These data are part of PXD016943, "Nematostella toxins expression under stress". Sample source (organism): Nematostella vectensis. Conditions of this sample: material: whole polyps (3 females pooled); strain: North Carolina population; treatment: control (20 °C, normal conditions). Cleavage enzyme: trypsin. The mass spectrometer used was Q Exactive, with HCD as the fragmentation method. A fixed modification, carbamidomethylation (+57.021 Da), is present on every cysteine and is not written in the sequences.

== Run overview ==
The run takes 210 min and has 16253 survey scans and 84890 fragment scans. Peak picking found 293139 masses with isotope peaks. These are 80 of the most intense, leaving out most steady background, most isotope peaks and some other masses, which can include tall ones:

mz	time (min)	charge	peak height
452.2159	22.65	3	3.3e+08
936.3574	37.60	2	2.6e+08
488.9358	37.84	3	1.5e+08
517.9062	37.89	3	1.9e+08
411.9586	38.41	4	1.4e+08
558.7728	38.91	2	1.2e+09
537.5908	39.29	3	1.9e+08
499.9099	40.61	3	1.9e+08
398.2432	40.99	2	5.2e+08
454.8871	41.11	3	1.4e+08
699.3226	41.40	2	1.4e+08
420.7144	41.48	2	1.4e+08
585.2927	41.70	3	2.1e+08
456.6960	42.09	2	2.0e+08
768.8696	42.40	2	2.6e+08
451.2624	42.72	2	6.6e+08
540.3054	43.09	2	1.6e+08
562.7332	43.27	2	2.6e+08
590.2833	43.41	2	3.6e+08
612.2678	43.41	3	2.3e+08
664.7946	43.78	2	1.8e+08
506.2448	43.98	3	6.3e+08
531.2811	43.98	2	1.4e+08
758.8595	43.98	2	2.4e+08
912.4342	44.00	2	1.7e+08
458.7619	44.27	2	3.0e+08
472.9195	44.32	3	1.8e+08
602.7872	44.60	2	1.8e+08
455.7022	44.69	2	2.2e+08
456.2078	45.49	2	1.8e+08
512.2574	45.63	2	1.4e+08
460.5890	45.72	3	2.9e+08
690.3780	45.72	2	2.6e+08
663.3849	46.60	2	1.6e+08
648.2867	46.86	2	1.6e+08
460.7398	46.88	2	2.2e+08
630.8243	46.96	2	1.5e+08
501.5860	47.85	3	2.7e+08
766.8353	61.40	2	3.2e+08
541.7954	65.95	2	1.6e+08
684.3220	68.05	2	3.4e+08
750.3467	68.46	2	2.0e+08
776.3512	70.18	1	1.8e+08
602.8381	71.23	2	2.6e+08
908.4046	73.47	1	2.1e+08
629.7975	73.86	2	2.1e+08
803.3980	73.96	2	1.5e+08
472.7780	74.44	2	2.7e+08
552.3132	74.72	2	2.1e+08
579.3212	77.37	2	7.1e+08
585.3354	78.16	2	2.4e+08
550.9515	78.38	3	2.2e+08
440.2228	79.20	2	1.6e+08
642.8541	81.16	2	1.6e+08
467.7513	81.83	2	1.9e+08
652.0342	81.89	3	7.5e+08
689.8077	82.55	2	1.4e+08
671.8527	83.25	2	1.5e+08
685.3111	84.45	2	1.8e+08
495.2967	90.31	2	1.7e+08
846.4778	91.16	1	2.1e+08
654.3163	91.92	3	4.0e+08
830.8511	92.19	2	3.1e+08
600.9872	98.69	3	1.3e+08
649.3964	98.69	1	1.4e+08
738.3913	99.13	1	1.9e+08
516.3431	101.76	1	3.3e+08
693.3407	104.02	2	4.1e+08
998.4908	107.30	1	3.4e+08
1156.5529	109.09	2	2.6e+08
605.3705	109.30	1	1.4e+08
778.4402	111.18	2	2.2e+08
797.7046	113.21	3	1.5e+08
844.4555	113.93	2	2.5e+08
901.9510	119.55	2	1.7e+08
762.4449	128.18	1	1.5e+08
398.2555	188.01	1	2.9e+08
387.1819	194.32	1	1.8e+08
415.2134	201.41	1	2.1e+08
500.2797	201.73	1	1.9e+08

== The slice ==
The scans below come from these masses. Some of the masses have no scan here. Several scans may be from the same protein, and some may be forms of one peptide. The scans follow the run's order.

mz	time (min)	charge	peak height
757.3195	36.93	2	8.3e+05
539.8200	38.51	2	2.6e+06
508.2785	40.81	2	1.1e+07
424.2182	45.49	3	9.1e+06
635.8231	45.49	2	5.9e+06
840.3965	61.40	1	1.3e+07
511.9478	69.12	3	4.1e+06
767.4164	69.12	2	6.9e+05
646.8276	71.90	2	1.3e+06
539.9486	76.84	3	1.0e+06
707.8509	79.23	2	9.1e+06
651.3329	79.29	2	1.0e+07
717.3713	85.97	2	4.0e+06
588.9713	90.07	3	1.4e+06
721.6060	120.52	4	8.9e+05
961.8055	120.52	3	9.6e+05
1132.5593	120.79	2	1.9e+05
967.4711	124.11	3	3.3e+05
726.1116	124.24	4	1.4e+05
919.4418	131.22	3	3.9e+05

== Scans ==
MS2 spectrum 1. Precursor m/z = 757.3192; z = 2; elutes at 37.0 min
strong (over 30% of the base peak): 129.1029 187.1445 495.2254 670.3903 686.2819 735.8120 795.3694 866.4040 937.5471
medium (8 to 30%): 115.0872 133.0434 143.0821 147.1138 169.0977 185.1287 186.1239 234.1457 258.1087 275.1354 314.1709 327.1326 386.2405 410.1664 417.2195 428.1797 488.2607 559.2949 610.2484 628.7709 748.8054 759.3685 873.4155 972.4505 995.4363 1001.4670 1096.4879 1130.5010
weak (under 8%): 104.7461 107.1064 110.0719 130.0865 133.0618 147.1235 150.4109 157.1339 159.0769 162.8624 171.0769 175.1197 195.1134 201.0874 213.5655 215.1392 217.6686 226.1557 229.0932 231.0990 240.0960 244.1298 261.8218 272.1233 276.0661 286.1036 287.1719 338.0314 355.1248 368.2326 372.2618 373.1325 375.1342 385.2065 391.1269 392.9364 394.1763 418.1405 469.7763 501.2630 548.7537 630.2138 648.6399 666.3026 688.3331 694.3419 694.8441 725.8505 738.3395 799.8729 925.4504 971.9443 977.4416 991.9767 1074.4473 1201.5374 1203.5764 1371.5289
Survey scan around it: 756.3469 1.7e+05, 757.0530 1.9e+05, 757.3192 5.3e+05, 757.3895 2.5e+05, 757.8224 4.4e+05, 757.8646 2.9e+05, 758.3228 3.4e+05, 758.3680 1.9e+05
Peak identities: 147.1138 = y(1) +K, 234.1457 = y(2) +S, 394.1763 = y(3) +C, 495.2254 = y(4) +T, 610.2484 = y(5) +D, 738.3395 = y(6) +K, 795.3694 = y(7) +G, 866.4040 = y(8) +A, 995.4363 = y(9) +E, 1096.4879 = y(10) +T, 548.7537 = y(10)²⁺, 628.7709 = y(11)²⁺ +C, 686.2819 = y(12)²⁺ +D, 143.0821 = b(1) +(+43.01)-V, 258.1087 = b(2) +D, 418.1405 = b(3) +C, 129.1029 = y(1)-H2O, 130.0865 = y(1)-NH3, 977.4416 = y(9)-H2O, 240.0960 = b(2)-H2O, 630.2138 = b(5)-H2O, 115.0872 = a(1), 748.8054 = p-NH3²⁺, 391.1269 = int CTE, 133.0434 = immonium C(cam)
Possible identities:
#1 (+43.01)-VDCTEAGKDTCSK [good, 85%]

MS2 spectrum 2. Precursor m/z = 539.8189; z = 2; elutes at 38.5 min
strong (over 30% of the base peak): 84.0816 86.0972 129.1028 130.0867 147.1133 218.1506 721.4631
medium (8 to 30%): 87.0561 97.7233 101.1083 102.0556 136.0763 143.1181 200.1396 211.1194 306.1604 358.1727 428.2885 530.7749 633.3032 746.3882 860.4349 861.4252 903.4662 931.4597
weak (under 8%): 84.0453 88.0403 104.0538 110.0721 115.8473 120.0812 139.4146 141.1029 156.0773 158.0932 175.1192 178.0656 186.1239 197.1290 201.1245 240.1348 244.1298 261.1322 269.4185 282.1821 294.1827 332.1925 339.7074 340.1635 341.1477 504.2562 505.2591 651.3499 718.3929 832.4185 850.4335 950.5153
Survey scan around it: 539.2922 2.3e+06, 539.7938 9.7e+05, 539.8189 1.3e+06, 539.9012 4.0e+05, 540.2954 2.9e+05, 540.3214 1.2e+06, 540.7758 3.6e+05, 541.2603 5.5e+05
Peak identities: 147.1133 = y(1) +K, 218.1506 = y(2) +A, 428.2885 = y(4) +PL, 721.4631 = y(7) +PPV, 358.1727 = b(3) +KND, 651.3499 = b(6) +PPV, 129.1028 = y(1)-H2O, 130.0867 = y(1)-NH3, 200.1396 = y(2)-H2O, 201.1245 = y(2)-NH3, 340.1635 = b(3)-H2O, 341.1477 = b(3)-NH3, 101.1083 = a(1), 282.1821 = int PLA, 294.1827 = int PPV, 84.0816 = immonium K-NH3, 86.0972 = immonium L/I, 87.0561 = immonium N, 88.0403 = immonium D
Possible identities:
#1 KNDPPVPLAK [firm, 98%]

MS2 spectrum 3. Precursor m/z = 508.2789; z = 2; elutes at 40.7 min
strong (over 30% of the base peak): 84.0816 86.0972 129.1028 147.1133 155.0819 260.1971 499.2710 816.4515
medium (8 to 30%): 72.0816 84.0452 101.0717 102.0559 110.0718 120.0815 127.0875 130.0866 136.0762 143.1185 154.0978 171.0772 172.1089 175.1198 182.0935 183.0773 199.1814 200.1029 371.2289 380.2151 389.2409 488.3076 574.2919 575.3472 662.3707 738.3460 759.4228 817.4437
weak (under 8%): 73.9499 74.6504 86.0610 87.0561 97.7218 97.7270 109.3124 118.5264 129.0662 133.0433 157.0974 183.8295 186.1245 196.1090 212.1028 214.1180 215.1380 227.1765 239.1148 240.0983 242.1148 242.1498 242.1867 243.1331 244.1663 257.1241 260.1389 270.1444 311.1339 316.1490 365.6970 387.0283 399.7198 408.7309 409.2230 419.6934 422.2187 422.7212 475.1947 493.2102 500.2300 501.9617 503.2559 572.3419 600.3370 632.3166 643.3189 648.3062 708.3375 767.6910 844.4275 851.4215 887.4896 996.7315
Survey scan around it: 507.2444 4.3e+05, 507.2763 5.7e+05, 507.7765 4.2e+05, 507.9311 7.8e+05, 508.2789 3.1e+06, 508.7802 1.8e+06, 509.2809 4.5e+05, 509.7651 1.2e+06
Peak identities: 147.1133 = y(1) +K, 260.1971 = y(2) +I, 389.2409 = y(3) +E, 488.3076 = y(4) +V, 575.3472 = y(5) +S, 662.3707 = y(6) +S, 759.4228 = y(7) +P, 380.2151 = y(7)²⁺, 816.4515 = y(8) +G, 408.7309 = y(8)²⁺, 887.4896 = y(9) +A, 200.1029 = b(2) +QA, 257.1241 = b(3) +G, 129.1028 = y(1)-H2O, 130.0866 = y(1)-NH3, 242.1867 = y(2)-H2O, 371.2289 = y(3)-H2O, 399.7198 = y(8)-H2O²⁺, 182.0935 = b(2)-H2O, 183.0773 = b(2)-NH3, 239.1148 = b(3)-H2O, 240.0983 = b(3)-NH3, 738.3460 = b(8)-H2O, 851.4215 = b(9)-H2O, 101.0717 = a(1), 172.1089 = a(2), 499.2710 = p-H2O²⁺, 127.0875 = int GP-CO, 129.0662 = int AG, 155.0819 = int GP, 215.1380 = int EI-CO, 242.1148 = int GPS, 243.1331 = int EI, 316.1490 = int SVE, 72.0816 = immonium V, 84.0452 = immonium E-H2O, 84.0816 = immonium K-NH3, 86.0972 = immonium L/I, 102.0559 = immonium E
Possible identities:
#1 QAGPSSVEIK [firm, 99%]

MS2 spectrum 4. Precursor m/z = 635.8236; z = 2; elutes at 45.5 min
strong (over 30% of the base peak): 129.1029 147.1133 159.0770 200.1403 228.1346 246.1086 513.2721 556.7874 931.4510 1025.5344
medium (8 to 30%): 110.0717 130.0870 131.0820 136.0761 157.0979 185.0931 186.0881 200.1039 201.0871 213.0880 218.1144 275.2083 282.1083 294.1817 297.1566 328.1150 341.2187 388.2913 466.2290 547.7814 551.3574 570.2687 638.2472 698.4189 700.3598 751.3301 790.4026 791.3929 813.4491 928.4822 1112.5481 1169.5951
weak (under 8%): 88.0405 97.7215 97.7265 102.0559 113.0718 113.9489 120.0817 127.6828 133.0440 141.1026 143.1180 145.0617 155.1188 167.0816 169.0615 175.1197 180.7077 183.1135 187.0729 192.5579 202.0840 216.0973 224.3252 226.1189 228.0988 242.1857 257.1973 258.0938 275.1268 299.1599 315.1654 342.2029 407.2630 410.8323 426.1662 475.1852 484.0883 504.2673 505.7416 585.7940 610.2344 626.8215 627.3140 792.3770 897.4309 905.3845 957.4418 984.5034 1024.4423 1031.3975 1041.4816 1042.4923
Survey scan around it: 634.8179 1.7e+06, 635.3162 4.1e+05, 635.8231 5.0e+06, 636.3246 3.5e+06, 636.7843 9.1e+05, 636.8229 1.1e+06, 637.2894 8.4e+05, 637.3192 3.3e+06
Peak identities: 147.1133 = y(1) +K, 275.2083 = y(2) +K, 388.2913 = y(3) +I, 551.3574 = y(4) +Y, 698.4189 = y(5) +F, 813.4491 = y(6) +D, 928.4822 = y(7) +D, 1025.5344 = y(8) +P, 513.2721 = y(8)²⁺, 556.7874 = y(9)²⁺ +S, 1169.5951 = y(10) +G, 159.0770 = b(2) +TG, 246.1086 = b(3) +S, 129.1029 = y(1)-H2O, 130.0870 = y(1)-NH3, 257.1973 = y(2)-H2O, 504.2673 = y(8)-H2O²⁺, 547.7814 = y(9)-H2O²⁺, 228.0988 = b(3)-H2O, 131.0820 = a(2), 218.1144 = a(3), 626.8215 = p-H2O²⁺, 627.3140 = p-NH3²⁺, 145.0617 = int GS, 157.0979 = int SP-CO, 167.0816 = int SP-H2O, 185.0931 = int SP, 213.0880 = int PD, 242.1857 = int IK, 328.1150 = int PDD, 426.1662 = int DFY, 475.1852 = int PDDF, 638.2472 = int PDDFY, 751.3301 = int PDDFYI, 88.0405 = immonium D, 120.0817 = immonium F, 136.0761 = immonium Y
Possible identities:
#1 TGSPDDFYIKK [firm, 99%]

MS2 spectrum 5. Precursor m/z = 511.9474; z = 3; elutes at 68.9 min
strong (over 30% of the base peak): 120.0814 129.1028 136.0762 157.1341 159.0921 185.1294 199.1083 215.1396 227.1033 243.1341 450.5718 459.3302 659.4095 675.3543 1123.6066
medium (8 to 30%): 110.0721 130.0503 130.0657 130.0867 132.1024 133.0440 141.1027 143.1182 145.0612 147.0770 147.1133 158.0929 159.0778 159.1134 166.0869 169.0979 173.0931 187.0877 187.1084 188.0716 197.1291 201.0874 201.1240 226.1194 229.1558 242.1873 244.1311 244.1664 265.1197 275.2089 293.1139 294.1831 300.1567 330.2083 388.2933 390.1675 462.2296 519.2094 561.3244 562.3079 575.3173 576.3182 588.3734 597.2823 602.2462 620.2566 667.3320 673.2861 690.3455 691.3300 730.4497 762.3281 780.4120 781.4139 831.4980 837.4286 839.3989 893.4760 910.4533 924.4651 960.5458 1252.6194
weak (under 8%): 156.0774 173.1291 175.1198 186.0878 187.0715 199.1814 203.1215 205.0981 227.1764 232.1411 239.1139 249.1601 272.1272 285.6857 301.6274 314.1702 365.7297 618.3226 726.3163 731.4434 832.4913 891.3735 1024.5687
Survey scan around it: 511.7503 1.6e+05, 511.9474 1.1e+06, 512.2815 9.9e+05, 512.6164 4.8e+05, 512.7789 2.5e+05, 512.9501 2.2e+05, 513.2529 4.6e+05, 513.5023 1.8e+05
Peak identities: 147.1133 = y(1) +K, 275.2089 = y(2) +K, 388.2933 = y(3) +L, 459.3302 = y(4) +A, 588.3734 = y(5) +E, 659.4095 = y(6) +A, 330.2083 = y(6)²⁺, 730.4497 = y(7) +A, 365.7297 = y(7)²⁺, 831.4980 = y(8) +T, 960.5458 = y(9) +E, 1123.6066 = y(10) +Y, 562.3079 = y(10)²⁺, 675.3543 = y(12)²⁺ +PE, 450.5718 = y(12)³⁺, 185.1294 = b(2) +LA, 129.1028 = y(1)-H2O, 130.0867 = y(1)-NH3, 285.6857 = y(5)-H2O²⁺, 157.1341 = a(2), 226.1194 = int TAA-H2O, 244.1311 = int TAA, 272.1272 = int AAE, 314.1702 = int EAL, 390.1675 = int PEY, 519.2094 = int PEYE, 620.2566 = int PEYET, 136.0762 = immonium Y
Possible identities:
#1 LAPEYETAAEALKK [firm, 99%]

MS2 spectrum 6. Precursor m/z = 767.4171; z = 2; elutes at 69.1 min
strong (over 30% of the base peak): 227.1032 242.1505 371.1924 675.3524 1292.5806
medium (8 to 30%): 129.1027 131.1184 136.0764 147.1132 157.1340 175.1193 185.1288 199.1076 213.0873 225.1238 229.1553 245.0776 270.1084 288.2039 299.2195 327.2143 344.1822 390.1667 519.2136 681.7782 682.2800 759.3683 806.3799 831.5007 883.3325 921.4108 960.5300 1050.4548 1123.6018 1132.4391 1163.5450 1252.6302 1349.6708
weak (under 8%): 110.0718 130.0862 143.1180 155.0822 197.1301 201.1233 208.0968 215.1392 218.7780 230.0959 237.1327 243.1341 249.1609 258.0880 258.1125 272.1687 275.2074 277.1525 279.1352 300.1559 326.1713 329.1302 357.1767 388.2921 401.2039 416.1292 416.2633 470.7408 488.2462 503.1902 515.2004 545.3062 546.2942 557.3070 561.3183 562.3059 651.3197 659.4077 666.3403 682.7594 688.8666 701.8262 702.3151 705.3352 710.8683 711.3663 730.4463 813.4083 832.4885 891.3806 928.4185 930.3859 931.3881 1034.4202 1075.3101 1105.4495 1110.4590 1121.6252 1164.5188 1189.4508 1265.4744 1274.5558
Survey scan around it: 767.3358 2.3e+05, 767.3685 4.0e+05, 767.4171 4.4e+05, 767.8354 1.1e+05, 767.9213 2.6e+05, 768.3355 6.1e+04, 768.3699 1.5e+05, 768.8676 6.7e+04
The same neutral mass as scan 5, at another charge and at about the same time. Shared peaks include scan 5's y(3), y(6), y(7), y(8), y(9), y(10), y(10)²⁺ and y(12)²⁺.
Peak identities: 147.1132 = y(1) +K, 275.2074 = y(2) +K, 388.2921 = y(3) +L, 659.4077 = y(6) +AEA, 730.4463 = y(7) +A, 831.5007 = y(8) +T, 960.5300 = y(9) +E, 1123.6018 = y(10) +Y, 562.3059 = y(10)²⁺, 1252.6302 = y(11) +E, 675.3524 = y(12)²⁺ +P, 710.8683 = y(13)²⁺ +A, 185.1288 = b(2) +LA, 129.1027 = y(1)-H2O, 130.0862 = y(1)-NH3, 666.3403 = y(12)-H2O²⁺, 157.1340 = a(2), 390.1667 = int PEY, 136.0764 = immonium Y, 711.3663 = y(13)²⁺ M+1
Possible identities:
#1 LAPEYETAAEALKK [firm, 99%]

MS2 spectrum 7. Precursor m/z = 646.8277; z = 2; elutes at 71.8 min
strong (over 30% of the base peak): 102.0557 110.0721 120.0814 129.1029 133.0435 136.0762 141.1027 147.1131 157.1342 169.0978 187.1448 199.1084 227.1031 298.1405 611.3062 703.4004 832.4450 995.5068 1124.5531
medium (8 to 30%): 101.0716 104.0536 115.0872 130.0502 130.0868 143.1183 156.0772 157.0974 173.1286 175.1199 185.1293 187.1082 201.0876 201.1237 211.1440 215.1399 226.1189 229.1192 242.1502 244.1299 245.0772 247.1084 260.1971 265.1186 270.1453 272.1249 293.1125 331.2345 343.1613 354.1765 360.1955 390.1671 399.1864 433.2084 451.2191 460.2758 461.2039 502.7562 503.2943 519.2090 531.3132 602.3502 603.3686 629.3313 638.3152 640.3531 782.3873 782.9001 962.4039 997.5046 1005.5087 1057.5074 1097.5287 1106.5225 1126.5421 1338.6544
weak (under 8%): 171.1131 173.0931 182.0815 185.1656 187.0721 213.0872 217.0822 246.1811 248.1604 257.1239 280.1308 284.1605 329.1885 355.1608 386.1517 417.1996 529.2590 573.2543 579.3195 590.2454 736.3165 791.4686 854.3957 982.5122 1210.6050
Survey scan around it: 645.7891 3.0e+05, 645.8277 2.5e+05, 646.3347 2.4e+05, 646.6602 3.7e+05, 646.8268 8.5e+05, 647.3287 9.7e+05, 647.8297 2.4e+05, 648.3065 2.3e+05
Peak identities: 147.1131 = y(1) +K, 260.1971 = y(2) +L, 331.2345 = y(3) +A, 460.2758 = y(4) +E, 531.3132 = y(5) +A, 602.3502 = y(6) +A, 703.4004 = y(7) +T, 832.4450 = y(8) +E, 995.5068 = y(9) +Y, 1124.5531 = y(10) +E, 611.3062 = y(11)²⁺ +P, 169.0978 = b(2) +AP, 298.1405 = b(3) +E, 461.2039 = b(4) +Y, 590.2454 = b(5) +E, 962.4039 = b(9), 129.1029 = y(1)-H2O, 130.0868 = y(1)-NH3, 280.1308 = b(3)-H2O, 141.1027 = a(2), 270.1453 = a(3), 433.2084 = a(4), 638.3152 = p-NH3²⁺, 157.1342 = int AL-CO, 173.0931 = int TA, 185.1293 = int AL, 199.1084 = int PE-CO, 201.0876 = int AE, 226.1189 = int TAA-H2O, 227.1031 = int PE, 244.1299 = int TAA, 265.1186 = int EY-CO, 272.1249 = int AAE, 293.1125 = int EY, 343.1613 = int AAEA, 390.1671 = int PEY, 519.2090 = int PEYE, 102.0557 = immonium E, 136.0762 = immonium Y
Possible identities:
#1 APEYETAAEALK [firm, 99%]

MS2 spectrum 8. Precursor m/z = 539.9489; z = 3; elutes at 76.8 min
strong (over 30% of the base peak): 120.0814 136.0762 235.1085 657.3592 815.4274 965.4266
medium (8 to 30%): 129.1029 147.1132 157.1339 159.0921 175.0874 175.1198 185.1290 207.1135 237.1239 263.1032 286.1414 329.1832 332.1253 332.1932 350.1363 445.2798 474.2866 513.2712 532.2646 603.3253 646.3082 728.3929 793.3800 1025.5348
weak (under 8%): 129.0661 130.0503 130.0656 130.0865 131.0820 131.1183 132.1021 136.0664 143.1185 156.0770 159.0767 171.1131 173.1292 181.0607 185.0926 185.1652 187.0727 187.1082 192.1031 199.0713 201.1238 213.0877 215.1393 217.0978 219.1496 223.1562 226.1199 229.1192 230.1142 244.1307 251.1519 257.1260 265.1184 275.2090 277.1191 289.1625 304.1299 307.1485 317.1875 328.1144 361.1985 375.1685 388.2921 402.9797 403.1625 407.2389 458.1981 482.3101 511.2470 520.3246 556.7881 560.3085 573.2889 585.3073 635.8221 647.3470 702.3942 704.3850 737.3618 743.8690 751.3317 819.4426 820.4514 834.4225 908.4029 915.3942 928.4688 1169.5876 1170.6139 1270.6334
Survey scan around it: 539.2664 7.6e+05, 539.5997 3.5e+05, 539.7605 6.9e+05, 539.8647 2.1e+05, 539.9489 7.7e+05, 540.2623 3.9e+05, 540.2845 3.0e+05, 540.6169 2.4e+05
Relative to scan 4, the neutral mass is about 347.19 Da heavier. Recurring here: that scan's y(1), y(2), y(3), y(8), y(8)²⁺, y(9)²⁺ and y(10).
Peak identities: 147.1132 = y(1) +K, 275.2090 = y(2) +K, 388.2921 = y(3) +I, 1025.5348 = y(8), 513.2712 = y(8)²⁺, 556.7881 = y(9)²⁺ +S, 1169.5876 = y(10) +G, 1270.6334 = y(11) +T, 635.8221 = y(11)²⁺, 185.1290 = b(2) +IA, 129.1029 = y(1)-H2O, 130.0865 = y(1)-NH3, 743.8690 = y(13)-H2O²⁺, 157.1339 = a(2), 328.1144 = int PDD, 751.3317 = int PDDFYI, 120.0814 = immonium F, 136.0762 = immonium Y
Possible identities:
#1 IAYTGSPDDFYIKK [firm, 98%]

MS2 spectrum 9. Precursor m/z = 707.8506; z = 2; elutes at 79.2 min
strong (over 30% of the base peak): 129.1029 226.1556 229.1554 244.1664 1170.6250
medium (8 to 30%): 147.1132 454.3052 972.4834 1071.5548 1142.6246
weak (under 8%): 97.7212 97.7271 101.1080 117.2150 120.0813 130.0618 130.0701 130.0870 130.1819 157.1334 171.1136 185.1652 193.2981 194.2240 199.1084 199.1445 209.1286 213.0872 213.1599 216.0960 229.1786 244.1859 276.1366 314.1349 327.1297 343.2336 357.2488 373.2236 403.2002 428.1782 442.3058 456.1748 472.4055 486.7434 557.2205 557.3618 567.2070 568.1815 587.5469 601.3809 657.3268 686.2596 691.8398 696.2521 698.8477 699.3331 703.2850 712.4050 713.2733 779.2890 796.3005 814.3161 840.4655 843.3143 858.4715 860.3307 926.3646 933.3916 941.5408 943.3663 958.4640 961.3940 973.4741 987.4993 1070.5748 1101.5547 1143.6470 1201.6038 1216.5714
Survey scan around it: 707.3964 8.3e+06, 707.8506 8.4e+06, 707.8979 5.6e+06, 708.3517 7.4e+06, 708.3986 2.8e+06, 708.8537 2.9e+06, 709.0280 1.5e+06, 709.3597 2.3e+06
Peak identities: 229.1554 = y(2) +PL, 357.2488 = y(3) +K, 454.3052 = y(4) +P, 601.3809 = y(5) +F, 858.4715 = y(7) +EQ, 987.4993 = y(8) +E, 1101.5547 = y(9) +N, 1216.5714 = y(10) +D, 657.3268 = y(11)²⁺ +P, 199.1084 = b(2) +TP, 314.1349 = b(3) +D, 428.1782 = b(4) +N, 557.2205 = b(5) +E, 686.2596 = b(6) +E, 814.3161 = b(7) +Q, 961.3940 = b(8) +F, 712.4050 = y(6)-NH3, 840.4655 = y(7)-H2O, 796.3005 = b(7)-H2O, 943.3663 = b(8)-H2O, 171.1136 = a(2), 933.3916 = a(8), 698.8477 = p-H2O²⁺, 699.3331 = p-NH3²⁺, 327.1297 = int PDN, 373.2236 = int FPK, 456.1748 = int PDNE, 713.2733 = int PDNEEQ, 101.1080 = immonium K, 120.0813 = immonium F
Possible identities:
#1 TPDNEEQFPKPL [firm, 99%]

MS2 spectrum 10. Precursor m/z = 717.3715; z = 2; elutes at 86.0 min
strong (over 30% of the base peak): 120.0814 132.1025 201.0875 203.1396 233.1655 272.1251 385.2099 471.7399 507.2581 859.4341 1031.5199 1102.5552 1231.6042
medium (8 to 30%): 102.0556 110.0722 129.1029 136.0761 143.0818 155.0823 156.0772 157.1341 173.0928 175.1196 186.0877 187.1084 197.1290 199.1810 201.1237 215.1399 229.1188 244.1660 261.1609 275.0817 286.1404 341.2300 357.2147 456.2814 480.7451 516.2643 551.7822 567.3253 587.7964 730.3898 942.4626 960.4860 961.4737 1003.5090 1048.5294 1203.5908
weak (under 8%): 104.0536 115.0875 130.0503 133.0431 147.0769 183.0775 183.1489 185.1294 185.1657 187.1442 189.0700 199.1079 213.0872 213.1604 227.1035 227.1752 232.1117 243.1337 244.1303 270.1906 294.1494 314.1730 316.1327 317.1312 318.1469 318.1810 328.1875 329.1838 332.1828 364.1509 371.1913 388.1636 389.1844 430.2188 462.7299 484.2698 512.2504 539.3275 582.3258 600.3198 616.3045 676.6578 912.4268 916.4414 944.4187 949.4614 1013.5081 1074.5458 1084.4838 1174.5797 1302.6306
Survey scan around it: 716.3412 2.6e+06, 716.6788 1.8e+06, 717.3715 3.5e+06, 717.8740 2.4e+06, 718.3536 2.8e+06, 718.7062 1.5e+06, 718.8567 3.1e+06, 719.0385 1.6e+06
Peak identities: 132.1025 = y(1) +L, 203.1396 = y(2) +A, 332.1828 = y(3) +E, 270.1906 = b(2) +RL, 341.2300 = b(3) +A, 567.3253 = b(5) +PE, 730.3898 = b(6) +Y, 859.4341 = b(7) +E, 430.2188 = b(7)²⁺, 960.4860 = b(8) +T, 480.7451 = b(8)²⁺, 1031.5199 = b(9) +A, 516.2643 = b(9)²⁺, 1102.5552 = b(10) +A, 551.7822 = b(10)²⁺, 1231.6042 = b(11) +E, 616.3045 = b(11)²⁺, 1302.6306 = b(12) +A, 185.1294 = y(2)-H2O, 314.1730 = y(3)-H2O, 385.2099 = y(4)-H2O, 942.4626 = b(8)-H2O, 471.7399 = b(8)-H2O²⁺, 1013.5081 = b(9)-H2O, 507.2581 = b(9)-H2O²⁺, 115.0875 = int AA-CO, 143.0818 = int AA, 155.0823 = int TA-H2O, 173.0928 = int TA, 183.0775 = int AE-H2O, 199.1079 = int PE-CO, 201.0875 = int AE, 227.1035 = int PE, 244.1303 = int TAA, 272.1251 = int AAE, 102.0556 = immonium E, 136.0761 = immonium Y
Possible identities:
#1 RLAPEYETAAEAL [firm, 99%]

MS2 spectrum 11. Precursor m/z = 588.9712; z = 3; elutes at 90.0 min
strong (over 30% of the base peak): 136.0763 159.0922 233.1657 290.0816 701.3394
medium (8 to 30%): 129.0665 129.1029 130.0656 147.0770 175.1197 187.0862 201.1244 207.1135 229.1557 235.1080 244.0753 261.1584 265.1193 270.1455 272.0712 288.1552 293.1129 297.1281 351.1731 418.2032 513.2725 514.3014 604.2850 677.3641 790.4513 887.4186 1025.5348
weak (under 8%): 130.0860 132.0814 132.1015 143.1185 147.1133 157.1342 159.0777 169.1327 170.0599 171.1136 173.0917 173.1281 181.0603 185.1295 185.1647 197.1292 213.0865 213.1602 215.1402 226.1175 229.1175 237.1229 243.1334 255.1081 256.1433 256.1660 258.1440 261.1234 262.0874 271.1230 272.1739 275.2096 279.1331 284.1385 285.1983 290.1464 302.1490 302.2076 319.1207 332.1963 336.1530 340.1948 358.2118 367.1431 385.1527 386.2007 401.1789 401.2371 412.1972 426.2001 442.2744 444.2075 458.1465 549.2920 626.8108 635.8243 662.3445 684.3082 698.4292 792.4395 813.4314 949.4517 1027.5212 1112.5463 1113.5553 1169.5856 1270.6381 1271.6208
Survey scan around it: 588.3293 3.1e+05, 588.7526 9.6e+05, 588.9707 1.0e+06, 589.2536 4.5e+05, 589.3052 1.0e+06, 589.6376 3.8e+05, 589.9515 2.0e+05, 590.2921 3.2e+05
Compared with scan 8, the neutral mass is about 147.07 Da heavier. Shared peaks include that scan's y(1), y(2), y(8), y(8)²⁺, y(10), y(11) and y(11)²⁺. Moved by the same mass: scan 8's b(2) to 332.1963 (b(3) here).
Peak identities: 147.1133 = y(1) +K, 275.2096 = y(2) +K, 698.4292 = y(5) +FYI, 1025.5348 = y(8) +PDD, 513.2725 = y(8)²⁺, 1169.5856 = y(10) +GS, 1270.6381 = y(11) +T, 635.8243 = y(11)²⁺, 261.1584 = b(2) +FI, 332.1963 = b(3) +A, 129.1029 = y(1)-H2O, 130.0860 = y(1)-NH3, 626.8108 = y(11)-H2O²⁺, 233.1657 = a(2), 136.0763 = immonium Y
Possible identities:
#1 FIAYTGSPDDFYIKK [good, 95%]

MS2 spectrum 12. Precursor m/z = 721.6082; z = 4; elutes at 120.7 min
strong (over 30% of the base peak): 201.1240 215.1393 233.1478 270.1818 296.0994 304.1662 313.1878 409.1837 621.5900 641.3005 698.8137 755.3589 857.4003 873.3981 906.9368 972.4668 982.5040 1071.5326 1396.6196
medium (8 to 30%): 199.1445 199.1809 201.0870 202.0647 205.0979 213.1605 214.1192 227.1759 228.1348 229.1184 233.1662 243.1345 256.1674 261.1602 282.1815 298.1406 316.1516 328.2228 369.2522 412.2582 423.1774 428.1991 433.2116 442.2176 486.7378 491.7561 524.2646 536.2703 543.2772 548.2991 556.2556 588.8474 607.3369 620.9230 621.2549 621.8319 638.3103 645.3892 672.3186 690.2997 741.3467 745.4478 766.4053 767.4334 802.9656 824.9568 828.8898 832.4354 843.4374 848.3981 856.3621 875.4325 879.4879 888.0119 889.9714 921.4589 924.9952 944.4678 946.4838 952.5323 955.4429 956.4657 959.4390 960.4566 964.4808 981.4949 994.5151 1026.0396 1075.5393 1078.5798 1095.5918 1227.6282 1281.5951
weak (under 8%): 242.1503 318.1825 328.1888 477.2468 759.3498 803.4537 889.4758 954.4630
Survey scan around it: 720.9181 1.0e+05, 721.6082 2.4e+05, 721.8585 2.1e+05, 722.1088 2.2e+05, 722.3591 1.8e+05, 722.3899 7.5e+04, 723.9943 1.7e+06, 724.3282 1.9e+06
Peak identities: 524.2646 = y(4), 638.3103 = y(5) +N, 766.4053 = y(6) +K, 879.4879 = y(7) +L, 994.5151 = y(8) +D, 1281.5951 = y(11) +GDD, 641.3005 = y(11)²⁺, 1396.6196 = y(12) +D, 698.8137 = y(12)²⁺, 755.3589 = y(13)²⁺ +L, 828.8898 = y(14)²⁺ +F, 857.4003 = y(15)²⁺ +G, 906.9368 = y(16)²⁺ +V, 956.4657 = y(17)²⁺ +V, 543.2772 = b(5), 672.3186 = b(6) +E, 759.3498 = b(7) +S, 873.3981 = b(8) +N, 972.4668 = b(9) +V, 486.7378 = b(9)²⁺, 1071.5326 = b(10) +V, 536.2703 = b(10)²⁺, 1227.6282 = b(12) +VG, 690.2997 = y(12)-NH3²⁺, 848.3981 = y(15)-H2O²⁺, 741.3467 = b(7)-H2O, 856.3621 = b(8)-NH3, 428.1991 = b(8)-H2O²⁺, 954.4630 = b(9)-H2O, 955.4429 = b(9)-NH3, 944.4678 = a(9), 199.1445 = int VV, 201.0870 = int AE, 201.1240 = int LD-CO, 205.0979 = int GF, 214.1192 = int NV, 229.1184 = int LD, 233.1662 = int FL-CO, 256.1674 = int VVG, 261.1602 = int FL, 304.1662 = int VGF, 313.1878 = int NVV, 318.1825 = int GFL, 412.2582 = int NVVV, 433.2116 = int GFLD
Possible identities:
#1 KLDDAESNVVVGFLDGDDDLKNAFMR [firm, 99%]

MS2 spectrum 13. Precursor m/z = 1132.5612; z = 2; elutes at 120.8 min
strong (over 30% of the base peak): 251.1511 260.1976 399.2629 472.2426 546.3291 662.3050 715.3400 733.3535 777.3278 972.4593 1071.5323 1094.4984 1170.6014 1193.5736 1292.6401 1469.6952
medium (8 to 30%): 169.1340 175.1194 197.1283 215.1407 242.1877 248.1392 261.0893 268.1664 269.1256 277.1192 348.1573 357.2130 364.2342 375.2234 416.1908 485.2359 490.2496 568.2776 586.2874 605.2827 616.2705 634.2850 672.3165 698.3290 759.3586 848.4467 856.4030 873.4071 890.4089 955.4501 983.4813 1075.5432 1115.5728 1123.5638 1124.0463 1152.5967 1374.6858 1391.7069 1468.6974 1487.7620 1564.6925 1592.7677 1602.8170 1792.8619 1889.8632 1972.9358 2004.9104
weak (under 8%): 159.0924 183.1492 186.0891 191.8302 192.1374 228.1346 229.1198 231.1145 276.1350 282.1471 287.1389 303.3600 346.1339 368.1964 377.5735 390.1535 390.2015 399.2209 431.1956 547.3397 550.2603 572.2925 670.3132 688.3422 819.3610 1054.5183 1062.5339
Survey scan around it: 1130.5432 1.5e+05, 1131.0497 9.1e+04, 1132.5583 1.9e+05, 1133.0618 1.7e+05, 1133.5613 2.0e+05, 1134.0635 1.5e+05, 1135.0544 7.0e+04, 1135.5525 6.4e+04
Compared with scan 12, the neutral mass is about 619.30 Da lighter. Shared peaks include that scan's b(6), b(7), b(8), b(9) and b(10). Shifted by that mass: that scan's y(7) to 260.1976 (y(2) here), y(8) to 375.2234 (y(3) here), y(11) to 662.3050 (y(6) here), y(12) to 777.3278 (y(7) here).
Peak identities: 260.1976 = y(2) +LK, 375.2234 = y(3) +D, 490.2496 = y(4) +D, 605.2827 = y(5) +D, 662.3050 = y(6) +G, 777.3278 = y(7) +D, 890.4089 = y(8) +L, 1094.4984 = y(10) +GF, 1193.5736 = y(11) +V, 1292.6401 = y(12) +V, 1391.7069 = y(13) +V, 1592.7677 = y(15) +SN, 1792.8619 = y(17) +AE, 242.1877 = b(2) +KL, 357.2130 = b(3) +D, 472.2426 = b(4) +D, 672.3165 = b(6) +AE, 759.3586 = b(7) +S, 873.4071 = b(8) +N, 972.4593 = b(9) +V, 1071.5323 = b(10) +V, 1170.6014 = b(11) +V, 1374.6858 = b(13) +GF, 1487.7620 = b(14) +L, 1602.8170 = b(15) +D, 1889.8632 = b(18) +GDD, 2004.9104 = b(19) +D, 955.4501 = b(9)-NH3, 1054.5183 = b(10)-NH3, 1152.5967 = b(11)-H2O, 1123.5638 = p-H2O²⁺, 1124.0463 = p-NH3²⁺, 229.1198 = int LD
Possible identities:
#1 KLDDAESNVVVGFLDGDDDLK [firm, 99%]

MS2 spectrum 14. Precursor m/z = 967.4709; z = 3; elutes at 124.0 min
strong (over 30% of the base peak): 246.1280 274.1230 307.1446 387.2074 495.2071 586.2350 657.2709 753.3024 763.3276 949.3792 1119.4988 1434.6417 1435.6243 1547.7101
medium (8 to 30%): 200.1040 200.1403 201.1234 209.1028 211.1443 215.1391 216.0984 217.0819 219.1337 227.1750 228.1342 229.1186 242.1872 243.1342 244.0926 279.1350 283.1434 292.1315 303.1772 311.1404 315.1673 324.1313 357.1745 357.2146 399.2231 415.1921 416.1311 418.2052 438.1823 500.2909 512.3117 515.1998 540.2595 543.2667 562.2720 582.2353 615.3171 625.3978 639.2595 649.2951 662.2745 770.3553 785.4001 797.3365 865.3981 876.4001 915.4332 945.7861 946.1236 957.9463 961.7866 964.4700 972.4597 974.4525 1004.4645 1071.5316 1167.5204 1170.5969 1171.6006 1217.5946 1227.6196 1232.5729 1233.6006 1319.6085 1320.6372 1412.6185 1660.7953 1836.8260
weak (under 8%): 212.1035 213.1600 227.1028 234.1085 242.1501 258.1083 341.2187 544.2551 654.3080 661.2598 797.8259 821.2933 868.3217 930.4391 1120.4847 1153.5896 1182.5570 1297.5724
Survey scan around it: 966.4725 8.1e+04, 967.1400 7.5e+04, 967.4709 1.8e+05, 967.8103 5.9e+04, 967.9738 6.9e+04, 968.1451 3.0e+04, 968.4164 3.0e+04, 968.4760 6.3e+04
Peak identities: 540.2595 = y(4), 654.3080 = y(5) +N, 1297.5724 = y(11), 649.2951 = y(11)²⁺, 1412.6185 = y(12) +D, 865.3981 = y(15)²⁺ +GFL, 964.4700 = y(17)²⁺ +VV, 242.1872 = b(2) +KL, 357.2146 = b(3) +D, 543.2667 = b(5) +DA, 972.4597 = b(9), 1071.5316 = b(10) +V, 1170.5969 = b(11) +V, 1227.6196 = b(12) +G, 1153.5896 = b(11)-NH3, 1171.6006 = b(11) M+1
Possible identities:
#1 KLDDAESNVVVGFLDGDDDLKNAFM(+15.99)R as its M+1 isotope [good, 90%]

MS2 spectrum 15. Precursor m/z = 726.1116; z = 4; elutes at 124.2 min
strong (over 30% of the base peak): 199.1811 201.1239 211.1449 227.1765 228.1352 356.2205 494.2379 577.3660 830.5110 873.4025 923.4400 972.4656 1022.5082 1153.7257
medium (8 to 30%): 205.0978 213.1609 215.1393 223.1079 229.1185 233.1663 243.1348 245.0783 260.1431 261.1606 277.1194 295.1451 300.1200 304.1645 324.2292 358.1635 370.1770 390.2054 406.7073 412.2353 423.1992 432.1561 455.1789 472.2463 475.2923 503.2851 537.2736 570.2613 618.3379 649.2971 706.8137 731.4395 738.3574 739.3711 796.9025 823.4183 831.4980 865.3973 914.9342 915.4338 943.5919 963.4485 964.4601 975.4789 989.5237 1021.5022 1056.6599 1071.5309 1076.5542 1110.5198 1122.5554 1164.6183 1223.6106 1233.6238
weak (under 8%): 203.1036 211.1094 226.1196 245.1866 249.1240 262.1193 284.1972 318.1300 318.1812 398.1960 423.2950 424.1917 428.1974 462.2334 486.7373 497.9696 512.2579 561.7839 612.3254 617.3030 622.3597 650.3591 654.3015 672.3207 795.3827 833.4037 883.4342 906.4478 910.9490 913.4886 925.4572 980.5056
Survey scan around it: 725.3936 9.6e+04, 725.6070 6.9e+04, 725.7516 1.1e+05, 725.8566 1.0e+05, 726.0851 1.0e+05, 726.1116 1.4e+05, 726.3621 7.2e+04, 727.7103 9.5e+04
Peak identities: 654.3015 = y(5), 649.2971 = y(11)²⁺, 706.8137 = y(12)²⁺ +D, 865.3973 = y(15)²⁺ +GFL, 914.9342 = y(16)²⁺ +V, 964.4601 = y(17)²⁺ +V, 472.2463 = b(4), 672.3207 = b(6) +AE, 873.4025 = b(8) +SN, 972.4656 = b(9) +V, 486.7373 = b(9)²⁺, 1071.5309 = b(10) +V, 262.1193 = y(4)-NH3²⁺, 833.4037 = y(15)-CH4SO²⁺, 428.1974 = b(8)-H2O²⁺, 915.4338 = y(16)²⁺ M+1
Possible identities:
#1 KLDDAESNVVVGFLDGDDDLKNAFM(+15.99)R as its M+2 isotope [good, 90%]

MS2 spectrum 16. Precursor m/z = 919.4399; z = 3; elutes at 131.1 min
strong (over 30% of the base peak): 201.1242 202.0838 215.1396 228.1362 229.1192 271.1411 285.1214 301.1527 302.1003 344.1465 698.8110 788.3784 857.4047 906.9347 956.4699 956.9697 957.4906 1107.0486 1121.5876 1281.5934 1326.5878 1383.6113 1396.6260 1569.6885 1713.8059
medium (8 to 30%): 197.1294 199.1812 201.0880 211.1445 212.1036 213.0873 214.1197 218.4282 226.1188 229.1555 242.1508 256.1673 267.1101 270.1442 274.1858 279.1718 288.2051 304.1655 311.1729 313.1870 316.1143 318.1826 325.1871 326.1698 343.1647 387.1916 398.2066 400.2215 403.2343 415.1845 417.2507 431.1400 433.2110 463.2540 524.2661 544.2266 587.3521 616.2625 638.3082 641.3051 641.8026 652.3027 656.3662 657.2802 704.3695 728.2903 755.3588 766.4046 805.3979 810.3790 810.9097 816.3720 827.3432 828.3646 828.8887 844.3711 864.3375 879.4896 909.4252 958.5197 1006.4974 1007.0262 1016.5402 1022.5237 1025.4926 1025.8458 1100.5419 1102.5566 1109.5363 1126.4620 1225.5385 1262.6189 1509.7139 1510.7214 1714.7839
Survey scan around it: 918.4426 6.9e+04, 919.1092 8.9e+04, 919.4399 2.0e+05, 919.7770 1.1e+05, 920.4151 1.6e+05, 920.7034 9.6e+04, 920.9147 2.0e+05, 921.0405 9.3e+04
Peak identities: 524.2661 = y(4), 638.3082 = y(5) +N, 766.4046 = y(6) +K, 879.4896 = y(7) +L, 1109.5363 = y(9) +DD, 1281.5934 = y(11) +GD, 641.3051 = y(11)²⁺, 1396.6260 = y(12) +D, 698.8110 = y(12)²⁺, 1509.7139 = y(13) +L, 755.3588 = y(13)²⁺, 828.8887 = y(14)²⁺ +F, 1713.8059 = y(15) +G, 857.4047 = y(15)²⁺, 906.9347 = y(16)²⁺ +V, 956.4699 = y(17)²⁺ +V, 229.1192 = b(2) +LD, 344.1465 = b(3) +D, 415.1845 = b(4) +A, 544.2266 = b(5) +E, 844.3711 = b(8) +SNV, 827.3432 = b(8)-NH3, 1025.4926 = b(10)-NH3, 201.1242 = a(2), 387.1916 = a(4), 816.3720 = a(8), 256.1673 = int VVG, 301.1527 = int SNV, 302.1003 = int DDA, 304.1655 = int VGF, 313.1870 = int NVV, 316.1143 = int DAE, 318.1826 = int GFL, 400.2215 = int SNVV, 403.2343 = int VVGF, 417.2507 = int VGFL, 431.1400 = int DDAE, 433.2110 = int GFLD, 641.8026 = y(11)²⁺ M+1, 956.9697 = y(17)²⁺ M+1, 1510.7214 = y(13) M+1
Possible identities:
#1 LDDAESNVVVGFLDGDDDLKNAFMR as its M+1 isotope [firm, 98%]

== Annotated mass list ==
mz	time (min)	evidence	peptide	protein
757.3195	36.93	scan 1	(+43.01)-VDCTEAGKDTCSK	Protein disulfide-isomerase (A7SXD7)
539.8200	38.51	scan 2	KNDPPVPLAK	Protein disulfide-isomerase (A7SXD7)
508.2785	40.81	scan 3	QAGPSSVEIK	Protein disulfide-isomerase (A7SXD7)
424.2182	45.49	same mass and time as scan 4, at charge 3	TGSPDDFYIKK	Protein disulfide-isomerase (A7SXD7)
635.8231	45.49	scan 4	TGSPDDFYIKK	Protein disulfide-isomerase (A7SXD7)
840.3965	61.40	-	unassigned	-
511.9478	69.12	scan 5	LAPEYETAAEALKK	Protein disulfide-isomerase (A7SXD7)
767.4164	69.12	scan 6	LAPEYETAAEALKK	Protein disulfide-isomerase (A7SXD7)
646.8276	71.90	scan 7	APEYETAAEALK	Protein disulfide-isomerase (A7SXD7)
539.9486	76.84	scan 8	IAYTGSPDDFYIKK	Protein disulfide-isomerase (A7SXD7)
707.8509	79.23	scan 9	TPDNEEQFPKPL	Protein disulfide-isomerase (A7SXD7)
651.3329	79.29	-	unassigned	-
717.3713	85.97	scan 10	RLAPEYETAAEAL	Protein disulfide-isomerase (A7SXD7)
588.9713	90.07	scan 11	FIAYTGSPDDFYIKK	Protein disulfide-isomerase (A7SXD7)
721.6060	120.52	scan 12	KLDDAESNVVVGFLDGDDDLKNAFMR	Protein disulfide-isomerase (A7SXD7)
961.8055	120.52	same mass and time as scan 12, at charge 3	KLDDAESNVVVGFLDGDDDLKNAFMR	Protein disulfide-isomerase (A7SXD7)
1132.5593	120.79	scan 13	KLDDAESNVVVGFLDGDDDLK	Protein disulfide-isomerase (A7SXD7)
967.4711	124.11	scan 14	KLDDAESNVVVGFLDGDDDLKNAFM(+15.99)R as its M+1 isotope	Protein disulfide-isomerase (A7SXD7)
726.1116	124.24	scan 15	KLDDAESNVVVGFLDGDDDLKNAFM(+15.99)R as its M+2 isotope	Protein disulfide-isomerase (A7SXD7)
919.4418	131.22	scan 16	LDDAESNVVVGFLDGDDDLKNAFMR as its M+1 isotope	Protein disulfide-isomerase (A7SXD7)

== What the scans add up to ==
- Scans 1, 2, 3, 4, 5, 6, 7, 8, 9, 10, 11, 12, 13, 14, 15 and 16: 13 peptides of Protein disulfide-isomerase (NEMVEDRAFT_v1g218982, A7SXD7). These scans cover residues 52-88, 125-134, 142-167, 212-226 and 240-251 of its 487 residues.